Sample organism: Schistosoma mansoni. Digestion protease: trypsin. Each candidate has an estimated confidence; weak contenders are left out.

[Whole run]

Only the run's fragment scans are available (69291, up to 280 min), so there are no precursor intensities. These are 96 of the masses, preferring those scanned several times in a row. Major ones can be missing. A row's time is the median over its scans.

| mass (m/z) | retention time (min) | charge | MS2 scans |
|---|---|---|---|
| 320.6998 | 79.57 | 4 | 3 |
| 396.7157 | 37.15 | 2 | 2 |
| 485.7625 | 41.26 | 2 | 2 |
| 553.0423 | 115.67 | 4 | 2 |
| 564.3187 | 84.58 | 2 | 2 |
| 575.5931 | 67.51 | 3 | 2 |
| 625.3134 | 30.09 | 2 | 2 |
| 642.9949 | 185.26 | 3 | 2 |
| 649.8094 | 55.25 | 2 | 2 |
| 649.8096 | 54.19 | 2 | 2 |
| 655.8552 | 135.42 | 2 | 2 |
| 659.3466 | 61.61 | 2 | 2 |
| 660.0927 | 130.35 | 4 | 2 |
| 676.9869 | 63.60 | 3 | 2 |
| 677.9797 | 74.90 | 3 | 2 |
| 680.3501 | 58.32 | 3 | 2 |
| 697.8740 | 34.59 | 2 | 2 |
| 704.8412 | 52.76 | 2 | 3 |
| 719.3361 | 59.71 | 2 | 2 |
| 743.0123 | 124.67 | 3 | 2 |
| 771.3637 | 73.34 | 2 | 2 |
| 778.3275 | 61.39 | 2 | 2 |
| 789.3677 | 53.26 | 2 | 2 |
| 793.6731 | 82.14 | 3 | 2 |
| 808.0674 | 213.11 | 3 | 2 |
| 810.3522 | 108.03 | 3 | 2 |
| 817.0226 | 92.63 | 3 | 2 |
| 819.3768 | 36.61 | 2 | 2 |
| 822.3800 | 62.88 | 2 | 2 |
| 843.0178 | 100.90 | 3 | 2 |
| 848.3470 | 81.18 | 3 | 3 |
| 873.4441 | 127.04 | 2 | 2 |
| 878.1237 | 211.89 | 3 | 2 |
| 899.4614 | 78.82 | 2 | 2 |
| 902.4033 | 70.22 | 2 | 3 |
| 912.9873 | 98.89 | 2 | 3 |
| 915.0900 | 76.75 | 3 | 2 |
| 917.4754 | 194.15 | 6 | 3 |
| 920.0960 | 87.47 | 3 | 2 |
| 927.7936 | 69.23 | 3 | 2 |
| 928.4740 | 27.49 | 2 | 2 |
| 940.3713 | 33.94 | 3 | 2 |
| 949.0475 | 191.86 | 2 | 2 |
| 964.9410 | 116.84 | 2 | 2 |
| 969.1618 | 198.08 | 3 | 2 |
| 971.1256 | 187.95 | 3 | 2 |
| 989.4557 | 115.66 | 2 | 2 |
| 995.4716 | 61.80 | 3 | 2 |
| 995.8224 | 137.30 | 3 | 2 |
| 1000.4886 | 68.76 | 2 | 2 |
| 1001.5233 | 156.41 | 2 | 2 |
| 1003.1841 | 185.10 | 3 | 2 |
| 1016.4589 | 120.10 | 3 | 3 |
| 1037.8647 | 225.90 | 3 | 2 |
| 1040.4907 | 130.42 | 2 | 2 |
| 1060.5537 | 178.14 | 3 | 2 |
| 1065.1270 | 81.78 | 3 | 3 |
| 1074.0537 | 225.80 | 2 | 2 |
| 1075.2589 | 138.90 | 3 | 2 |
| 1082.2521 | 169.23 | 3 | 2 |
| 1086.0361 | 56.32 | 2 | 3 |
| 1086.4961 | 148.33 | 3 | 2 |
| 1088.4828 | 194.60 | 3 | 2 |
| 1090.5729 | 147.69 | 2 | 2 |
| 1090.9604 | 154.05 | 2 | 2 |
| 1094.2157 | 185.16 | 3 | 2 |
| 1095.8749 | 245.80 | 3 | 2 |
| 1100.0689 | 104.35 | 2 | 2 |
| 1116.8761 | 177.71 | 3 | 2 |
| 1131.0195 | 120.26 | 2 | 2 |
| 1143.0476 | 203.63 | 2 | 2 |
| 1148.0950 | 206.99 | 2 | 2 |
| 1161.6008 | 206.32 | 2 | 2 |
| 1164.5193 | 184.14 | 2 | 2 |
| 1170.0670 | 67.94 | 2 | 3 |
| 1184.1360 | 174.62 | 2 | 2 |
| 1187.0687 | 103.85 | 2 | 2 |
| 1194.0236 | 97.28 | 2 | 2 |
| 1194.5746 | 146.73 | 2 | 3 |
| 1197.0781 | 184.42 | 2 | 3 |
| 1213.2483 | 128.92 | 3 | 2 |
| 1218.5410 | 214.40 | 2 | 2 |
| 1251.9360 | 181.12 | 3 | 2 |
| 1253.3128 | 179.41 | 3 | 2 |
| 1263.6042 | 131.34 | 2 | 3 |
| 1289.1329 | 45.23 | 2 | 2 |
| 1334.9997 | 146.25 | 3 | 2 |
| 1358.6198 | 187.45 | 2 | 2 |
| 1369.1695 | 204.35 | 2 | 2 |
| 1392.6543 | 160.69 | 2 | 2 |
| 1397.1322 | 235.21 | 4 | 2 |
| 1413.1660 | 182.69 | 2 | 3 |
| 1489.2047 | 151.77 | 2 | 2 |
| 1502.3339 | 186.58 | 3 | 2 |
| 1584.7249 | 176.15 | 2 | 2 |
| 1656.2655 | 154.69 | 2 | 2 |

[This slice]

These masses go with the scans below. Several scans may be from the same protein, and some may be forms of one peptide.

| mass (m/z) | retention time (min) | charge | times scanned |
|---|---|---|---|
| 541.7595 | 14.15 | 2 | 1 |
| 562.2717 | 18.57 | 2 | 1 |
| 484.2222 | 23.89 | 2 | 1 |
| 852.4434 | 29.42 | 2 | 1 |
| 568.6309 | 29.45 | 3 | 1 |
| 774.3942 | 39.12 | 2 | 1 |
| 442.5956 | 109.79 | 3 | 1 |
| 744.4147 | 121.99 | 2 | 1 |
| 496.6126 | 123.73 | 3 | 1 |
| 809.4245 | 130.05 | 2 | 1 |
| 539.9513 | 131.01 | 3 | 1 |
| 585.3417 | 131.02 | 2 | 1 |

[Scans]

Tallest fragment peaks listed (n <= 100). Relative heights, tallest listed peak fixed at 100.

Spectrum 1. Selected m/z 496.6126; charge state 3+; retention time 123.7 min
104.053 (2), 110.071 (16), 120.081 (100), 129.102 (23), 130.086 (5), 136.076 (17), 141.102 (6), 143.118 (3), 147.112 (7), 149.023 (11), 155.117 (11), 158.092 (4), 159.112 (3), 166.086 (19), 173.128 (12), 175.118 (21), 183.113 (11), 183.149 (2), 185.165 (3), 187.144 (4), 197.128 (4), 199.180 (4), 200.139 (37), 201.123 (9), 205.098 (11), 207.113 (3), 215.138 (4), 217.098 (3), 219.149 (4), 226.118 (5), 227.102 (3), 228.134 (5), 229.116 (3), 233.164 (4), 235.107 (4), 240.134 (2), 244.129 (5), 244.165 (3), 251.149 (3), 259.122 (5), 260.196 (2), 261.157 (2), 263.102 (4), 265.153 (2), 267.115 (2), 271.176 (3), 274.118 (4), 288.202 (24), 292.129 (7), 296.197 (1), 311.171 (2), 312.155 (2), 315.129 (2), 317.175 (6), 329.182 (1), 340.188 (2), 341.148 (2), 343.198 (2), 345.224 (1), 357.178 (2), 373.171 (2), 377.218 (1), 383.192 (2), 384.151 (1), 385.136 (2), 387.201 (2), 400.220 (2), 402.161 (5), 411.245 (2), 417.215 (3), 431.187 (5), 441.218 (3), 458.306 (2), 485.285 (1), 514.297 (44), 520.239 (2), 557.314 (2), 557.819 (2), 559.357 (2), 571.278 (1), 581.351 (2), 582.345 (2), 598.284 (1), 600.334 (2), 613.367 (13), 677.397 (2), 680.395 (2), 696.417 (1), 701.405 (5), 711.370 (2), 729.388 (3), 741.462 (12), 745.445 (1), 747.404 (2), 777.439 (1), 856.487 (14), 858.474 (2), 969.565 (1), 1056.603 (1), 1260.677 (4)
Likeliest peptide: NIFGSLDKVPELR
ID confidence: confident
Labelled peaks: imm. F = 120.081, y1-NH3 = 158.092, internal SL-CO = 173.128, y1 = 175.118, internal SL-H2O = 183.113, internal VP = 197.128, a2 = 200.139, internal SL = 201.123, internal FG = 205.098, internal PE = 227.102, b2 = 228.134, internal LD = 229.116, internal IF-CO = 233.164, internal DK = 244.129, internal IF = 261.157, y2-NH3 = 271.176, internal FGS-H2O = 274.118, y2 = 288.202, internal FGS = 292.129, internal PEL = 340.188, internal DKV = 343.198, internal GSLD = 373.171, y3-NH3 = 400.220, y8++ = 485.285, y4 = 514.297, y10++ = 557.314, y5 = 613.367, y6 = 741.462, y7 = 856.487, y8 = 969.565, y9 = 1056.603

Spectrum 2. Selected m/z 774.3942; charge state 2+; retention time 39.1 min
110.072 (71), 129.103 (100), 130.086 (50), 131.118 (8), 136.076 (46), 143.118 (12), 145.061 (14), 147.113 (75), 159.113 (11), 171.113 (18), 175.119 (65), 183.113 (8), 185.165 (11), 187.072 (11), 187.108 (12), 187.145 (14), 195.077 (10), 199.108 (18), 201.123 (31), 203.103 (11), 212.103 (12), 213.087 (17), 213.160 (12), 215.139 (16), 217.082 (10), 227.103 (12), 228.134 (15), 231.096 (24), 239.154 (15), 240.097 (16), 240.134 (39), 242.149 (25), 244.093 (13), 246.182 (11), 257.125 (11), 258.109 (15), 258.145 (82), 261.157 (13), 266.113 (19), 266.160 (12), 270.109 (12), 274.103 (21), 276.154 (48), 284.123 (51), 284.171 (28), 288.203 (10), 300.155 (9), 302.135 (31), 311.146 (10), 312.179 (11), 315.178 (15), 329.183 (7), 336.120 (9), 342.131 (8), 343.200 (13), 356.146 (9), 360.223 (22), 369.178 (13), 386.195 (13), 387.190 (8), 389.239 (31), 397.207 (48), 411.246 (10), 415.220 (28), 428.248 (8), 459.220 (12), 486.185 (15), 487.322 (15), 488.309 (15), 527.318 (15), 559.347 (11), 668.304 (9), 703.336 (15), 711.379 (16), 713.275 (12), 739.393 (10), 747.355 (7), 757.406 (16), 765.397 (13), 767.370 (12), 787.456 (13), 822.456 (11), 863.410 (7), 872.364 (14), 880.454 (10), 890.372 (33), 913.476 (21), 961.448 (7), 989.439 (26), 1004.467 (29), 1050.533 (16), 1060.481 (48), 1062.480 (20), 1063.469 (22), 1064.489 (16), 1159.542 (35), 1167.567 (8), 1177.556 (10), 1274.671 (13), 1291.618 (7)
Likeliest peptide: SGETEEKEVAVIEK
ID confidence: confident
Labelled peaks: y1-H2O = 129.103, y1-NH3 = 130.086, b2 = 145.061, y1 = 147.113, y2-H2O = 258.145, b3 = 274.103, y2 = 276.154, internal EVA = 300.155, internal EEK-H2O = 369.178, internal EEK = 387.190, y3 = 389.239, internal KEVA = 428.248, b5-H2O = 486.185, y4 = 488.309, y5 = 559.347, precursor-H2O++ = 765.397, y7 = 787.456, b8-H2O = 872.364, b8 = 890.372, a9 = 961.448, b9 = 989.439, b10 = 1060.481, b11 = 1159.542, y11 = 1274.671

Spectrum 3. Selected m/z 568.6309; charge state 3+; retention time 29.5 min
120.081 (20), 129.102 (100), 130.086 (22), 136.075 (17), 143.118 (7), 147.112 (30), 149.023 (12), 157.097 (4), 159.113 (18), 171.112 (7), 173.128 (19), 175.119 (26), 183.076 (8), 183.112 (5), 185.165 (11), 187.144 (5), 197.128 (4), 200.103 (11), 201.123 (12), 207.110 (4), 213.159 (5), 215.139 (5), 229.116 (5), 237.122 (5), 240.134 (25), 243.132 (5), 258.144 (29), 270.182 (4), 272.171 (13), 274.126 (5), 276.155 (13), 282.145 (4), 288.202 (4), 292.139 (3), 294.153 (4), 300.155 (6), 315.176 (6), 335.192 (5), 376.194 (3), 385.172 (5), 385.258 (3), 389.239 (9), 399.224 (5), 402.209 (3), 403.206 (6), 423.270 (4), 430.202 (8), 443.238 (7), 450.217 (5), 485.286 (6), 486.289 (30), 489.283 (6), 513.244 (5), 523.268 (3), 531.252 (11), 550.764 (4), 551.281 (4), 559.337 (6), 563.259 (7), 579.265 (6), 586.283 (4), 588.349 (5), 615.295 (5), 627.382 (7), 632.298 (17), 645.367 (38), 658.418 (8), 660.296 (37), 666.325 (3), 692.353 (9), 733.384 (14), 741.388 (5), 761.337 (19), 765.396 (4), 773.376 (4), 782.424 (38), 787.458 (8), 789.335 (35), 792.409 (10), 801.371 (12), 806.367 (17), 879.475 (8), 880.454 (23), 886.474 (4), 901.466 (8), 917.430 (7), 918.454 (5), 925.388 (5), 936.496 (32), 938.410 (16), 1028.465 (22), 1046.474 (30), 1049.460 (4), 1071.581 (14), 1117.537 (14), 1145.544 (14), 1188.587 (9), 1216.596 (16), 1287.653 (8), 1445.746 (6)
Compared with scan 2, this peptide measures about 156.10 Da heavier. Recurring here: that scan's y1, y2, y3, y5 and y7. Shifted by that mass: that scan's b3 to 430.202 (b4 here), b8 to 1046.474 (b9 here), b9 to 1145.544 (b10 here).
Likeliest peptide: RSGETEEKEVAVIEK
ID confidence: confident
Labelled peaks: y1-H2O = 129.102, y1-NH3 = 130.086, y1 = 147.112, y2-H2O = 258.144, internal VAV = 270.182, y2 = 276.155, internal EVA-H2O = 282.145, internal EVA = 300.155, y3 = 389.239, internal EVAV = 399.224, a4 = 402.209, b4 = 430.202, b8-H2O++ = 450.217, b5-H2O = 513.244, b5 = 531.252, y5 = 559.337, a6 = 632.298, y6 = 658.418, b6 = 660.296, a7 = 761.337, y14-H2O++ = 765.396, y7 = 787.458, b7 = 789.335, b8 = 917.430, b9-H2O = 1028.465, b9 = 1046.474, b10 = 1145.544

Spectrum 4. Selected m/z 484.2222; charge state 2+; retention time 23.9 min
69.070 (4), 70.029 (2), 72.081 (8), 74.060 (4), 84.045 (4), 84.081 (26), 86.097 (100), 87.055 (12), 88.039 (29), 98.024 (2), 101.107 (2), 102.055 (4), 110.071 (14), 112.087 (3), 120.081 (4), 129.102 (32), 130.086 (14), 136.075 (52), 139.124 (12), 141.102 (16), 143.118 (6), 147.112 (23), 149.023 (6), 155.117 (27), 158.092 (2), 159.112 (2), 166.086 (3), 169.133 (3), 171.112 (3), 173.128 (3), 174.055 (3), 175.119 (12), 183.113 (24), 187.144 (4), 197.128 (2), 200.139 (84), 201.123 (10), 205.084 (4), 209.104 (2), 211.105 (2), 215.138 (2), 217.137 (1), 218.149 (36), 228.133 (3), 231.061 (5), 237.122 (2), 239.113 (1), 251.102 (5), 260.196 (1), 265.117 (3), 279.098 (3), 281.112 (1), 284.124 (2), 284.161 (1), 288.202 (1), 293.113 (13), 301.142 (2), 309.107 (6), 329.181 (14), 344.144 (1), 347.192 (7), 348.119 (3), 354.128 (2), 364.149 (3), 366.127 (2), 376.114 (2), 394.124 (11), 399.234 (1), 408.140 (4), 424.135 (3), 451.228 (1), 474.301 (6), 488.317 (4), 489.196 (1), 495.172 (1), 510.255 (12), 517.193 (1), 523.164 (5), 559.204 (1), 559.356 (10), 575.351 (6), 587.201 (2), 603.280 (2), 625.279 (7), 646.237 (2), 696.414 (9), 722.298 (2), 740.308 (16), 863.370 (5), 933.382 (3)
Likeliest peptide: NIDDYEAK
ID confidence: confident
Labelled peaks: imm. E-H2O = 84.045, imm. K-NH3 = 84.081, imm. L/I = 86.097, a1 = 87.055, imm. D = 88.039, imm. K = 101.107, imm. E = 102.055, y1-H2O = 129.102, y1-NH3 = 130.086, imm. Y = 136.075, y1 = 147.112, a2 = 200.139, y2-NH3 = 201.123, b2-NH3 = 211.105, y2 = 218.149, b2 = 228.133, internal DD = 231.061, internal DY-CO = 251.102, internal YE-CO = 265.117, internal DY = 279.098, internal YE = 293.113, y3-H2O = 329.181, internal IDD = 344.144, y3 = 347.192, internal YEA = 364.149, internal DDY = 394.124, internal DYE = 408.140, y4 = 510.255, internal DDYE = 523.164, y5 = 625.279, y6-H2O = 722.298, y6 = 740.308

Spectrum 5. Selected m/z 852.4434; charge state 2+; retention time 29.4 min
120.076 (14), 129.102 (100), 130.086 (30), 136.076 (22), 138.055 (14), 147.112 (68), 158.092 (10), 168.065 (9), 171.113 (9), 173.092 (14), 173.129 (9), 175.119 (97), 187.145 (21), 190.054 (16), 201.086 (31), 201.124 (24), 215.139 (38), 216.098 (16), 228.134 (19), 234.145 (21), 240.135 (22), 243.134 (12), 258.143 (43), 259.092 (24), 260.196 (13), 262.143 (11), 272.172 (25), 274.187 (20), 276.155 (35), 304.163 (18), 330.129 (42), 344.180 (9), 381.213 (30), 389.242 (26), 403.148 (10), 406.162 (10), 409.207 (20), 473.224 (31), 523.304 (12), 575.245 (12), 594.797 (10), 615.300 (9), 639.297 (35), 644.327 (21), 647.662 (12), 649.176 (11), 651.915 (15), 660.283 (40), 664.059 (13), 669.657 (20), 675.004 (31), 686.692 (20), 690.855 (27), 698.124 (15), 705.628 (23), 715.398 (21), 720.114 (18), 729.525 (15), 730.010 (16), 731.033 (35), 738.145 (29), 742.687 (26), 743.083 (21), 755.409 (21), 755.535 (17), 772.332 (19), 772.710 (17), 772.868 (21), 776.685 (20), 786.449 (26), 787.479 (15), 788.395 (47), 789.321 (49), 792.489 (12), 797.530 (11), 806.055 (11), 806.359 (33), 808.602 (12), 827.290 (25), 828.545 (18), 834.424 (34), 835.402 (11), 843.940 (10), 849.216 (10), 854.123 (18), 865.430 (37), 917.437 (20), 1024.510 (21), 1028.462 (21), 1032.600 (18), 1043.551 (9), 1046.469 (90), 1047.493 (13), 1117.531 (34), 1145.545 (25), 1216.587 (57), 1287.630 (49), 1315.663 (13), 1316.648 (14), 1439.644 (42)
The same neutral mass as scan 3, in a different charge state and at about the same time. Recurring here: that scan's b6, b8, b9, b10, y1, y2 and y3.
Likeliest peptide: RSGETEEKEVAVIEK
ID confidence: confident
Labelled peaks: y1-H2O = 129.102, y1-NH3 = 130.086, y1 = 147.112, y2-H2O = 258.143, y2 = 276.155, y3 = 389.242, b6 = 660.283, precursor-NH3++ = 843.940, b8 = 917.437, b9-H2O = 1028.462, b9 = 1046.469, b10 = 1145.545, b11 = 1216.587, b12 = 1315.663

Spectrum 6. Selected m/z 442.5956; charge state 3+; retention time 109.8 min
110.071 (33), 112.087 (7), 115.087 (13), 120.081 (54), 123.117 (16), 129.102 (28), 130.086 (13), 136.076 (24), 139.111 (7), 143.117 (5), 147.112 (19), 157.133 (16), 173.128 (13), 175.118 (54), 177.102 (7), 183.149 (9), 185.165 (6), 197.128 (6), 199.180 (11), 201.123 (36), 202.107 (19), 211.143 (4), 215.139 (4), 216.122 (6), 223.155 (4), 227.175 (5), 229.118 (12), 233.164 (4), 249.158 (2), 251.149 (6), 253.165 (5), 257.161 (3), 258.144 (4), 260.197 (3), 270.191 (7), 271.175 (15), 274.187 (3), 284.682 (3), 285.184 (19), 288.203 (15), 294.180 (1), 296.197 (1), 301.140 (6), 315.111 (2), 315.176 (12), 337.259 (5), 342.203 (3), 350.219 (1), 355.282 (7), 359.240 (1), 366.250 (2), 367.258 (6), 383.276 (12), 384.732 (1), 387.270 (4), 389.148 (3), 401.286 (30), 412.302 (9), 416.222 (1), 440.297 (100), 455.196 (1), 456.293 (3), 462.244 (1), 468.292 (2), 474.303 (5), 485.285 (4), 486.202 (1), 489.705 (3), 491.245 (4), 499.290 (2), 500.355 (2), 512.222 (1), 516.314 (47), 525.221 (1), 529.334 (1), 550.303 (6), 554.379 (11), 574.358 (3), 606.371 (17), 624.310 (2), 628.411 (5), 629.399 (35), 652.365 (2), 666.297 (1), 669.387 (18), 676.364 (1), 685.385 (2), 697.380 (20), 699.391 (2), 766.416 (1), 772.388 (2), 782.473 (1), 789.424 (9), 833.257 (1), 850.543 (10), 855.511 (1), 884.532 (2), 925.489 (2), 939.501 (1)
Likeliest peptide: RLLGPC(+57.02)LDILR
ID confidence: confident
Labelled peaks: imm. R-NH3 = 112.087, y1 = 175.118, b2-NH3 = 253.165, b2 = 270.191, y2-NH3 = 271.175, y2 = 288.203, internal GPC(+57.02) = 315.111, internal LDI = 342.203, a3 = 355.282, b3-NH3 = 366.250, b3 = 383.276, internal C(+57.02)LD = 389.148, y3 = 401.286, a4 = 412.302, b4 = 440.297, internal PC(+57.02)LD = 486.202, y4-NH3 = 499.290, y4 = 516.314, y5 = 629.399, a6 = 669.387, b6 = 697.380, y6 = 789.424, b8 = 925.489

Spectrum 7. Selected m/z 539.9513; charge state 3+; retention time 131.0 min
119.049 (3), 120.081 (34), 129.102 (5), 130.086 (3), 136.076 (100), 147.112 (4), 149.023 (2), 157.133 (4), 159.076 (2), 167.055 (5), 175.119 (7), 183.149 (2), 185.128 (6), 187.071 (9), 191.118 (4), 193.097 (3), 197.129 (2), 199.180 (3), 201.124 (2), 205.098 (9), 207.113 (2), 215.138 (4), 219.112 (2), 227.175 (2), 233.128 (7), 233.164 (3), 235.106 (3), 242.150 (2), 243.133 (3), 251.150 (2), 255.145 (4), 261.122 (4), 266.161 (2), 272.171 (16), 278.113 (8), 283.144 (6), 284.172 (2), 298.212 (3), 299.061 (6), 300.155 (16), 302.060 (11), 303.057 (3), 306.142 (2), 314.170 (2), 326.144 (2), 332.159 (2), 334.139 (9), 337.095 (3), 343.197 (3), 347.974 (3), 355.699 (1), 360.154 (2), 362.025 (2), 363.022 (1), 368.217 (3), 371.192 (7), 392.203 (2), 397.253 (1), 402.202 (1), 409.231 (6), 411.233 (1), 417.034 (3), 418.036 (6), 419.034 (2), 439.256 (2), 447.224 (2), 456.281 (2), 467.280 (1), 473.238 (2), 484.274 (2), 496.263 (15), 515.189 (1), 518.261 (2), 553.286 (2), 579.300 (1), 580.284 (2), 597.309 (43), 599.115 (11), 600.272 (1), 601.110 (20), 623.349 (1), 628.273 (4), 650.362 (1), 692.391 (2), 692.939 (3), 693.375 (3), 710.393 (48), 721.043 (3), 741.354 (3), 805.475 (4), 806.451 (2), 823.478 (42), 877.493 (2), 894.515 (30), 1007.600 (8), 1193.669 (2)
Likeliest peptide: GGYFGELALLTSHPR
ID confidence: confident
Labelled peaks: imm. F = 120.081, imm. Y = 136.076, internal LA-CO = 157.133, internal GE-CO = 159.076, y1 = 175.119, internal LA = 185.128, internal GE = 187.071, internal LT-H2O = 197.129, internal LL-CO = 199.180, internal FG = 205.098, internal LT = 215.138, internal LL = 227.175, internal EL = 243.133, y2-NH3 = 255.145, y2 = 272.171, b3 = 278.113, internal LAL = 298.212, internal GEL = 300.155, internal ELA = 314.170, internal TSH = 326.144, internal FGE = 334.139, y6++ = 355.699, internal GELA = 371.192, y3-NH3 = 392.203, y3 = 409.231, internal FGEL = 447.224, y4 = 496.263, y5-H2O = 579.300, y5-NH3 = 580.284, y5 = 597.309, y6 = 710.393, y7-H2O = 805.475, y7-NH3 = 806.451, y7 = 823.478, y8-NH3 = 877.493, y8 = 894.515, y9 = 1007.600, y11 = 1193.669

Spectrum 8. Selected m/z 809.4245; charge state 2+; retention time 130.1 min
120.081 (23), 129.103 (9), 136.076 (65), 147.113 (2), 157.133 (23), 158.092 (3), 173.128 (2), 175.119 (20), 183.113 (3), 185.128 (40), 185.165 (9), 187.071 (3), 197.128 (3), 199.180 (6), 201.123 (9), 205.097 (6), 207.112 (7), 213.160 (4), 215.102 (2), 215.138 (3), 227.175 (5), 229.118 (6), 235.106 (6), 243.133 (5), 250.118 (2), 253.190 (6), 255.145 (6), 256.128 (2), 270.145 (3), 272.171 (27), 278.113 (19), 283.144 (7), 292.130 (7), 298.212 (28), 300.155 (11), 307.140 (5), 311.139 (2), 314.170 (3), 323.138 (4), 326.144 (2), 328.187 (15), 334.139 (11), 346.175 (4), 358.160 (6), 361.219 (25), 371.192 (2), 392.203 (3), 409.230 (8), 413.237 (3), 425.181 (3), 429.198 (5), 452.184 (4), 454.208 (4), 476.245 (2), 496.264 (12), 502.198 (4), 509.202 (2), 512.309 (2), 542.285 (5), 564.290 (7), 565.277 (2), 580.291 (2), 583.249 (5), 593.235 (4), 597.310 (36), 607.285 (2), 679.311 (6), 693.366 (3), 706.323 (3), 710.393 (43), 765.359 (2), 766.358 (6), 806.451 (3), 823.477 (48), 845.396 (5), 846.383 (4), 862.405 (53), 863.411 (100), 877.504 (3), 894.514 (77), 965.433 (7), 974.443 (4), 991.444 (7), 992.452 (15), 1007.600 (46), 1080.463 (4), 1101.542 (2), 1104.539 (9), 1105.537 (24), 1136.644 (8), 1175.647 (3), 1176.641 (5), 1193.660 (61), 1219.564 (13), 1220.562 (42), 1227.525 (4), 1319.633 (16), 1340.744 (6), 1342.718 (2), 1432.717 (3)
The same neutral mass as scan 7, in a different charge state. Recurring here: that scan's y3, y4, y5, y6, y7, y8, y9 and y11.
Likeliest peptide: GGYFGELALLTSHPR
ID confidence: confident
Labelled peaks: imm. F = 120.081, imm. Y = 136.076, internal LA-CO = 157.133, y1-NH3 = 158.092, y1 = 175.119, internal LA = 185.128, internal GE = 187.071, internal LT-H2O = 197.128, internal LL-CO = 199.180, internal FG = 205.097, internal LT = 215.138, internal LL = 227.175, internal EL = 243.133, a3 = 250.118, y2-NH3 = 255.145, y2 = 272.171, b3 = 278.113, internal YF-CO = 283.144, internal LAL = 298.212, internal GEL = 300.155, internal YF = 311.139, internal ELA = 314.170, internal TSH = 326.144, internal FGE = 334.139, internal GELA = 371.192, y3-NH3 = 392.203, y3 = 409.230, b4 = 425.181, y4 = 496.264, b6-H2O = 593.235, y5 = 597.310, y6-NH3 = 693.366, b7-H2O = 706.323, y6 = 710.393, y7-NH3 = 806.451, y7 = 823.477, y8 = 894.514, y9 = 1007.600, y10 = 1136.644, y11-H2O = 1175.647, y11-NH3 = 1176.641, y11 = 1193.660

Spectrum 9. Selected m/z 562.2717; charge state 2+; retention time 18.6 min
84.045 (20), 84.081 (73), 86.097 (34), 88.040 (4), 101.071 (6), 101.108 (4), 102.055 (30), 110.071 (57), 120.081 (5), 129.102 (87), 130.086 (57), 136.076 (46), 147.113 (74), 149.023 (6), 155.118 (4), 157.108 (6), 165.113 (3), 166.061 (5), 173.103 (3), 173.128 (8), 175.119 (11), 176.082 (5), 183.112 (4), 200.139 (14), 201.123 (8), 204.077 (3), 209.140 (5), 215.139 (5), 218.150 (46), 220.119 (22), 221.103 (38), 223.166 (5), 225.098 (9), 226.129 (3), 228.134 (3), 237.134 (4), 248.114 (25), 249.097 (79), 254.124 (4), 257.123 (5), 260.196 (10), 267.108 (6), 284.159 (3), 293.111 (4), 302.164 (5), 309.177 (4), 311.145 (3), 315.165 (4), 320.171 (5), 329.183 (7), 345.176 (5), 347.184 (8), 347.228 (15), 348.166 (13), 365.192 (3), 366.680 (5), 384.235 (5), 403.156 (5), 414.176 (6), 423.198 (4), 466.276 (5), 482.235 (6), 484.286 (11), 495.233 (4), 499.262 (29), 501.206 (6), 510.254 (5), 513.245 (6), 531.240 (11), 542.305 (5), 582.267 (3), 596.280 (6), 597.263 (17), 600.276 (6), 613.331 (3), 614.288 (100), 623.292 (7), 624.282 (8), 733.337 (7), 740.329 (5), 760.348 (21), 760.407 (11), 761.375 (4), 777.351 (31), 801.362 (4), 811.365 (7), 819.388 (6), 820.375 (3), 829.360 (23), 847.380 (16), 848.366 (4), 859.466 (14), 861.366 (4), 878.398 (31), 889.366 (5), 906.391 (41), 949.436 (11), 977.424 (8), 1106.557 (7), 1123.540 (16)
Against scan 4, this peptide measures about 156.10 Da heavier. The peaks in common include scan 4's y1, y2 and y4. Shifted by that mass: scan 4's b2 to 384.235 (b3 here).
Likeliest peptide: RNIDDYEAK
ID confidence: confident
Labelled peaks: imm. E-H2O = 84.045, imm. K-NH3 = 84.081, imm. L/I = 86.097, imm. D = 88.040, imm. K = 101.108, imm. E = 102.055, y1-H2O = 129.102, y1-NH3 = 130.086, imm. Y = 136.076, y1 = 147.113, y2-H2O = 200.139, y2-NH3 = 201.123, y2 = 218.150, b2-NH3 = 254.124, y3-H2O = 329.183, b3 = 384.235, b4-NH3 = 482.235, b4 = 499.262, y4 = 510.254, b5-H2O = 596.280, b5-NH3 = 597.263, b5 = 614.288, b6 = 777.351, a7 = 878.398, b7-NH3 = 889.366, b7 = 906.391, a8 = 949.436, b8 = 977.424, precursor = 1123.540

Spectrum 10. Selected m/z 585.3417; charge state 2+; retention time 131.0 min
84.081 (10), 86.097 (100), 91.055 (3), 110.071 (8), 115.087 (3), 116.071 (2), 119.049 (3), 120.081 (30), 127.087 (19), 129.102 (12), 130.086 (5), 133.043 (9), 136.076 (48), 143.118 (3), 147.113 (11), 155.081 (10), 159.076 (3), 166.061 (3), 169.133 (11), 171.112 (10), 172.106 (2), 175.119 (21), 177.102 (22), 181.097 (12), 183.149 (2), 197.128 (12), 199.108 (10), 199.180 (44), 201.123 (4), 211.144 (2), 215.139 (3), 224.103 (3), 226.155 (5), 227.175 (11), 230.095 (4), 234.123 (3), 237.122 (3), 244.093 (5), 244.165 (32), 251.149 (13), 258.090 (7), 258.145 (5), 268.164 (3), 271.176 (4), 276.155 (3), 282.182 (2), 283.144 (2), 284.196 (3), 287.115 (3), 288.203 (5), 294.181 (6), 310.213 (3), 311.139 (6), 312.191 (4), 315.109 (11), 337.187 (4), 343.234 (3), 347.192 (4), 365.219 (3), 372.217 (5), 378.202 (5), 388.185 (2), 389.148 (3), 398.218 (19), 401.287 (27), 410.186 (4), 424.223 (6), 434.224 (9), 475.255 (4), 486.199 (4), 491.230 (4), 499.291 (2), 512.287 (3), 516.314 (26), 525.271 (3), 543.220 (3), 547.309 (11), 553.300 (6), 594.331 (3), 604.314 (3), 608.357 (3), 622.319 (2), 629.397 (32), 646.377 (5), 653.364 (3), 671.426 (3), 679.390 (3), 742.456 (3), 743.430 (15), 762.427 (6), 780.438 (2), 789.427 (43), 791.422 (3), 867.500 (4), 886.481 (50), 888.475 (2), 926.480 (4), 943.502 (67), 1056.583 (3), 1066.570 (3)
Relative to scan 6, the neutral mass is about 156.10 Da lighter. The peaks in common include that scan's y1, y2, y3, y4, y5 and y6. Shifted by that mass: that scan's b3 to 227.175 (b2 here), b4 to 284.196 (b3 here).
Likeliest peptide: LLGPC(+57.02)LDILR
ID confidence: confident
Labelled peaks: imm. L/I = 86.097, internal GP-CO = 127.087, imm. C(cam) = 133.043, internal LG-CO = 143.118, internal GP = 155.081, internal LG = 171.112, y1 = 175.119, a2 = 199.180, b2 = 227.175, internal PC(+57.02)-CO = 230.095, internal PC(+57.02) = 258.090, internal LGP = 268.164, y2-NH3 = 271.176, b3 = 284.196, y2 = 288.203, internal GPC(+57.02) = 315.109, internal C(+57.02)LD = 389.148, y3 = 401.287, internal PC(+57.02)LD = 486.199, y4-NH3 = 499.291, y4 = 516.314, y5 = 629.397, y6 = 789.427, y7 = 886.481, y8-NH3 = 926.480, y8 = 943.502, y9 = 1056.583

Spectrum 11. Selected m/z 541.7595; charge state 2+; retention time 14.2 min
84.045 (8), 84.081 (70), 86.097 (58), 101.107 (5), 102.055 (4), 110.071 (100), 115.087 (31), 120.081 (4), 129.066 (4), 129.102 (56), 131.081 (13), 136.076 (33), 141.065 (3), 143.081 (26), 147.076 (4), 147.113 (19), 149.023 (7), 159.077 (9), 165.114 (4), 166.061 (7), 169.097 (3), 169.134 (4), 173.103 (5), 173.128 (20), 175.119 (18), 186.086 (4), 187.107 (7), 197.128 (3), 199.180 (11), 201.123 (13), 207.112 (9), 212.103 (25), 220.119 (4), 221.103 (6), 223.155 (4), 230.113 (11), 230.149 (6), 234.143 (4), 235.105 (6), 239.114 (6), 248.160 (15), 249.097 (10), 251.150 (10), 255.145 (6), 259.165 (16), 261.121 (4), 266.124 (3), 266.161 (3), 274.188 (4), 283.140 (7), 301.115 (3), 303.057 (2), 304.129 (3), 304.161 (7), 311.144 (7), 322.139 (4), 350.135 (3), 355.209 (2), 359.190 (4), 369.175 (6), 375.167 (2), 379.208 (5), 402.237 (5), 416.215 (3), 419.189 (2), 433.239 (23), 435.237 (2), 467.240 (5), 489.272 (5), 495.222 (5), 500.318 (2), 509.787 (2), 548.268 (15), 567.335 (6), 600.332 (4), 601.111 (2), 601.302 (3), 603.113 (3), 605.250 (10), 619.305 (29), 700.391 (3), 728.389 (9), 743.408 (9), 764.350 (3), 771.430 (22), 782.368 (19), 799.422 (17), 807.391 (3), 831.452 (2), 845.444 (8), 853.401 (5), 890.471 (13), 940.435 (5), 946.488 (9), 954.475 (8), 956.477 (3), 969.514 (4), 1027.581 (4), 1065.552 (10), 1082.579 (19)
Likeliest peptide: AASAYADGQTK
ID confidence: confident
Labelled peaks: imm. Q-NH3 = 84.045, imm. K-NH3 = 84.081, imm. K = 101.107, a2 = 115.087, y1-H2O = 129.102, imm. Y = 136.076, b2 = 143.081, y1 = 147.113, b3-H2O = 212.103, b3 = 230.113, y2-H2O = 230.149, y2 = 248.160, y5-NH3++ = 266.124, b4-H2O = 283.140, internal DGQ = 301.115, internal SAY-H2O = 304.129, internal SAY = 322.139, internal YAD = 350.135, y3-NH3 = 359.190, y4-NH3 = 416.215, y4 = 433.239, y5 = 548.268, y6 = 619.305, y7-H2O = 764.350, y7 = 782.368, y8 = 853.401, y9 = 940.435

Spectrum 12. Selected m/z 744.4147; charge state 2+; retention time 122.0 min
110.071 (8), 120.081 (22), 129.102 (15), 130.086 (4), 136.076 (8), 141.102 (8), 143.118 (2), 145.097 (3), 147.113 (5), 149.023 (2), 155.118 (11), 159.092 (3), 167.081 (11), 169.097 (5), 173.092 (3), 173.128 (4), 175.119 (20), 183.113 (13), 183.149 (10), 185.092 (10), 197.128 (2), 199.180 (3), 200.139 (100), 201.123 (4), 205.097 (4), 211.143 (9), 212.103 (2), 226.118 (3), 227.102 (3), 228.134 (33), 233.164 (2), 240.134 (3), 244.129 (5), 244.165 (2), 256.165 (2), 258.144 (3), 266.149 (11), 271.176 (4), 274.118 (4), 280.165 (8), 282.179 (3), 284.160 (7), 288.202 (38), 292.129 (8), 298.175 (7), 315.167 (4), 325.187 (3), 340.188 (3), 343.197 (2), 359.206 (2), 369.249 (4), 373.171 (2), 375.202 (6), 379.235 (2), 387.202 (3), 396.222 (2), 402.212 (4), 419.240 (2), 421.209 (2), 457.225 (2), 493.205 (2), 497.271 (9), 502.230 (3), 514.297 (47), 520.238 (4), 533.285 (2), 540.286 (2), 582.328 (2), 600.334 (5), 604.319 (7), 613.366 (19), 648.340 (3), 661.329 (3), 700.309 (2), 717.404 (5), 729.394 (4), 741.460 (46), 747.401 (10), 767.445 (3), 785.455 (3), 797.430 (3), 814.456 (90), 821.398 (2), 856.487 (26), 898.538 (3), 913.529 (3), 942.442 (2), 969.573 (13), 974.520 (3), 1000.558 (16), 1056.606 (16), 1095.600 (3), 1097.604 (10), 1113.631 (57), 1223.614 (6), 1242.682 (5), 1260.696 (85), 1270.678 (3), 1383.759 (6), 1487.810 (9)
Same neutral mass as scan 1, at another charge, but 2 min earlier. Shared peaks include that scan's y1, y2, y4, y5, y6, y7, y8 and y9.
Likeliest peptide: NIFGSLDKVPELR
ID confidence: confident
Labelled peaks: imm. F = 120.081, internal SL-CO = 173.128, y1 = 175.119, internal SL-H2O = 183.113, internal VP = 197.128, a2 = 200.139, internal SL = 201.123, internal FG = 205.097, internal PE = 227.102, b2 = 228.134, internal GSL-H2O = 240.134, internal DK = 244.129, internal GSL = 258.144, y2-NH3 = 271.176, internal FGS-H2O = 274.118, y2 = 288.202, internal FGS = 292.129, internal PEL = 340.188, internal DKV = 343.197, internal GSLD = 373.171, b3 = 375.202, y4-NH3 = 497.271, b5-NH3 = 502.230, y4 = 514.297, y5 = 613.366, y6 = 741.460, y7 = 856.487, y8 = 969.573, b9 = 974.520, y9 = 1056.606, y10 = 1113.631, y11-H2O = 1242.682, y11 = 1260.696, precursor = 1487.810

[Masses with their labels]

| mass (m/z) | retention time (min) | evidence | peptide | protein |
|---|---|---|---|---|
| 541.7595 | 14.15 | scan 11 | AASAYADGQTK | cAMP-dependent protein kinase type II regulatory subunit (G4LV34) |
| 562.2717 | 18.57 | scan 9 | RNIDDYEAK | cAMP-dependent protein kinase type II regulatory subunit (G4LV34) |
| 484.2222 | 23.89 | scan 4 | NIDDYEAK | cAMP-dependent protein kinase type II regulatory subunit (G4LV34) |
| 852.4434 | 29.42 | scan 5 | RSGETEEKEVAVIEK | cAMP-dependent protein kinase type II regulatory subunit (G4LV34) |
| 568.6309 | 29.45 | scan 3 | RSGETEEKEVAVIEK | cAMP-dependent protein kinase type II regulatory subunit (G4LV34) |
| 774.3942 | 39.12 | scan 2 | SGETEEKEVAVIEK | cAMP-dependent protein kinase type II regulatory subunit (G4LV34) |
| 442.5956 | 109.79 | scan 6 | RLLGPC(+57.02)LDILR | cAMP-dependent protein kinase type II regulatory subunit (G4LV34) |
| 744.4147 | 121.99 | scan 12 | NIFGSLDKVPELR | cAMP-dependent protein kinase type II regulatory subunit (G4LV34) |
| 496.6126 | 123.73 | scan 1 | NIFGSLDKVPELR | cAMP-dependent protein kinase type II regulatory subunit (G4LV34) |
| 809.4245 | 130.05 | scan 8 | GGYFGELALLTSHPR | cAMP-dependent protein kinase type II regulatory subunit (G4LV34) |
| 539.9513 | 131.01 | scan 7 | GGYFGELALLTSHPR | cAMP-dependent protein kinase type II regulatory subunit (G4LV34) |
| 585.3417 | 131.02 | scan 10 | LLGPC(+57.02)LDILR | cAMP-dependent protein kinase type II regulatory subunit (G4LV34) |

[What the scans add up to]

- Scans 1, 2, 3, 4, 5, 6, 7, 8, 9, 10, 11 and 12: 9 peptides of cAMP-dependent protein kinase type II regulatory subunit (G4LV34). These scans cover residues 292-332, 343-362 and 365-377 of its 378 residues.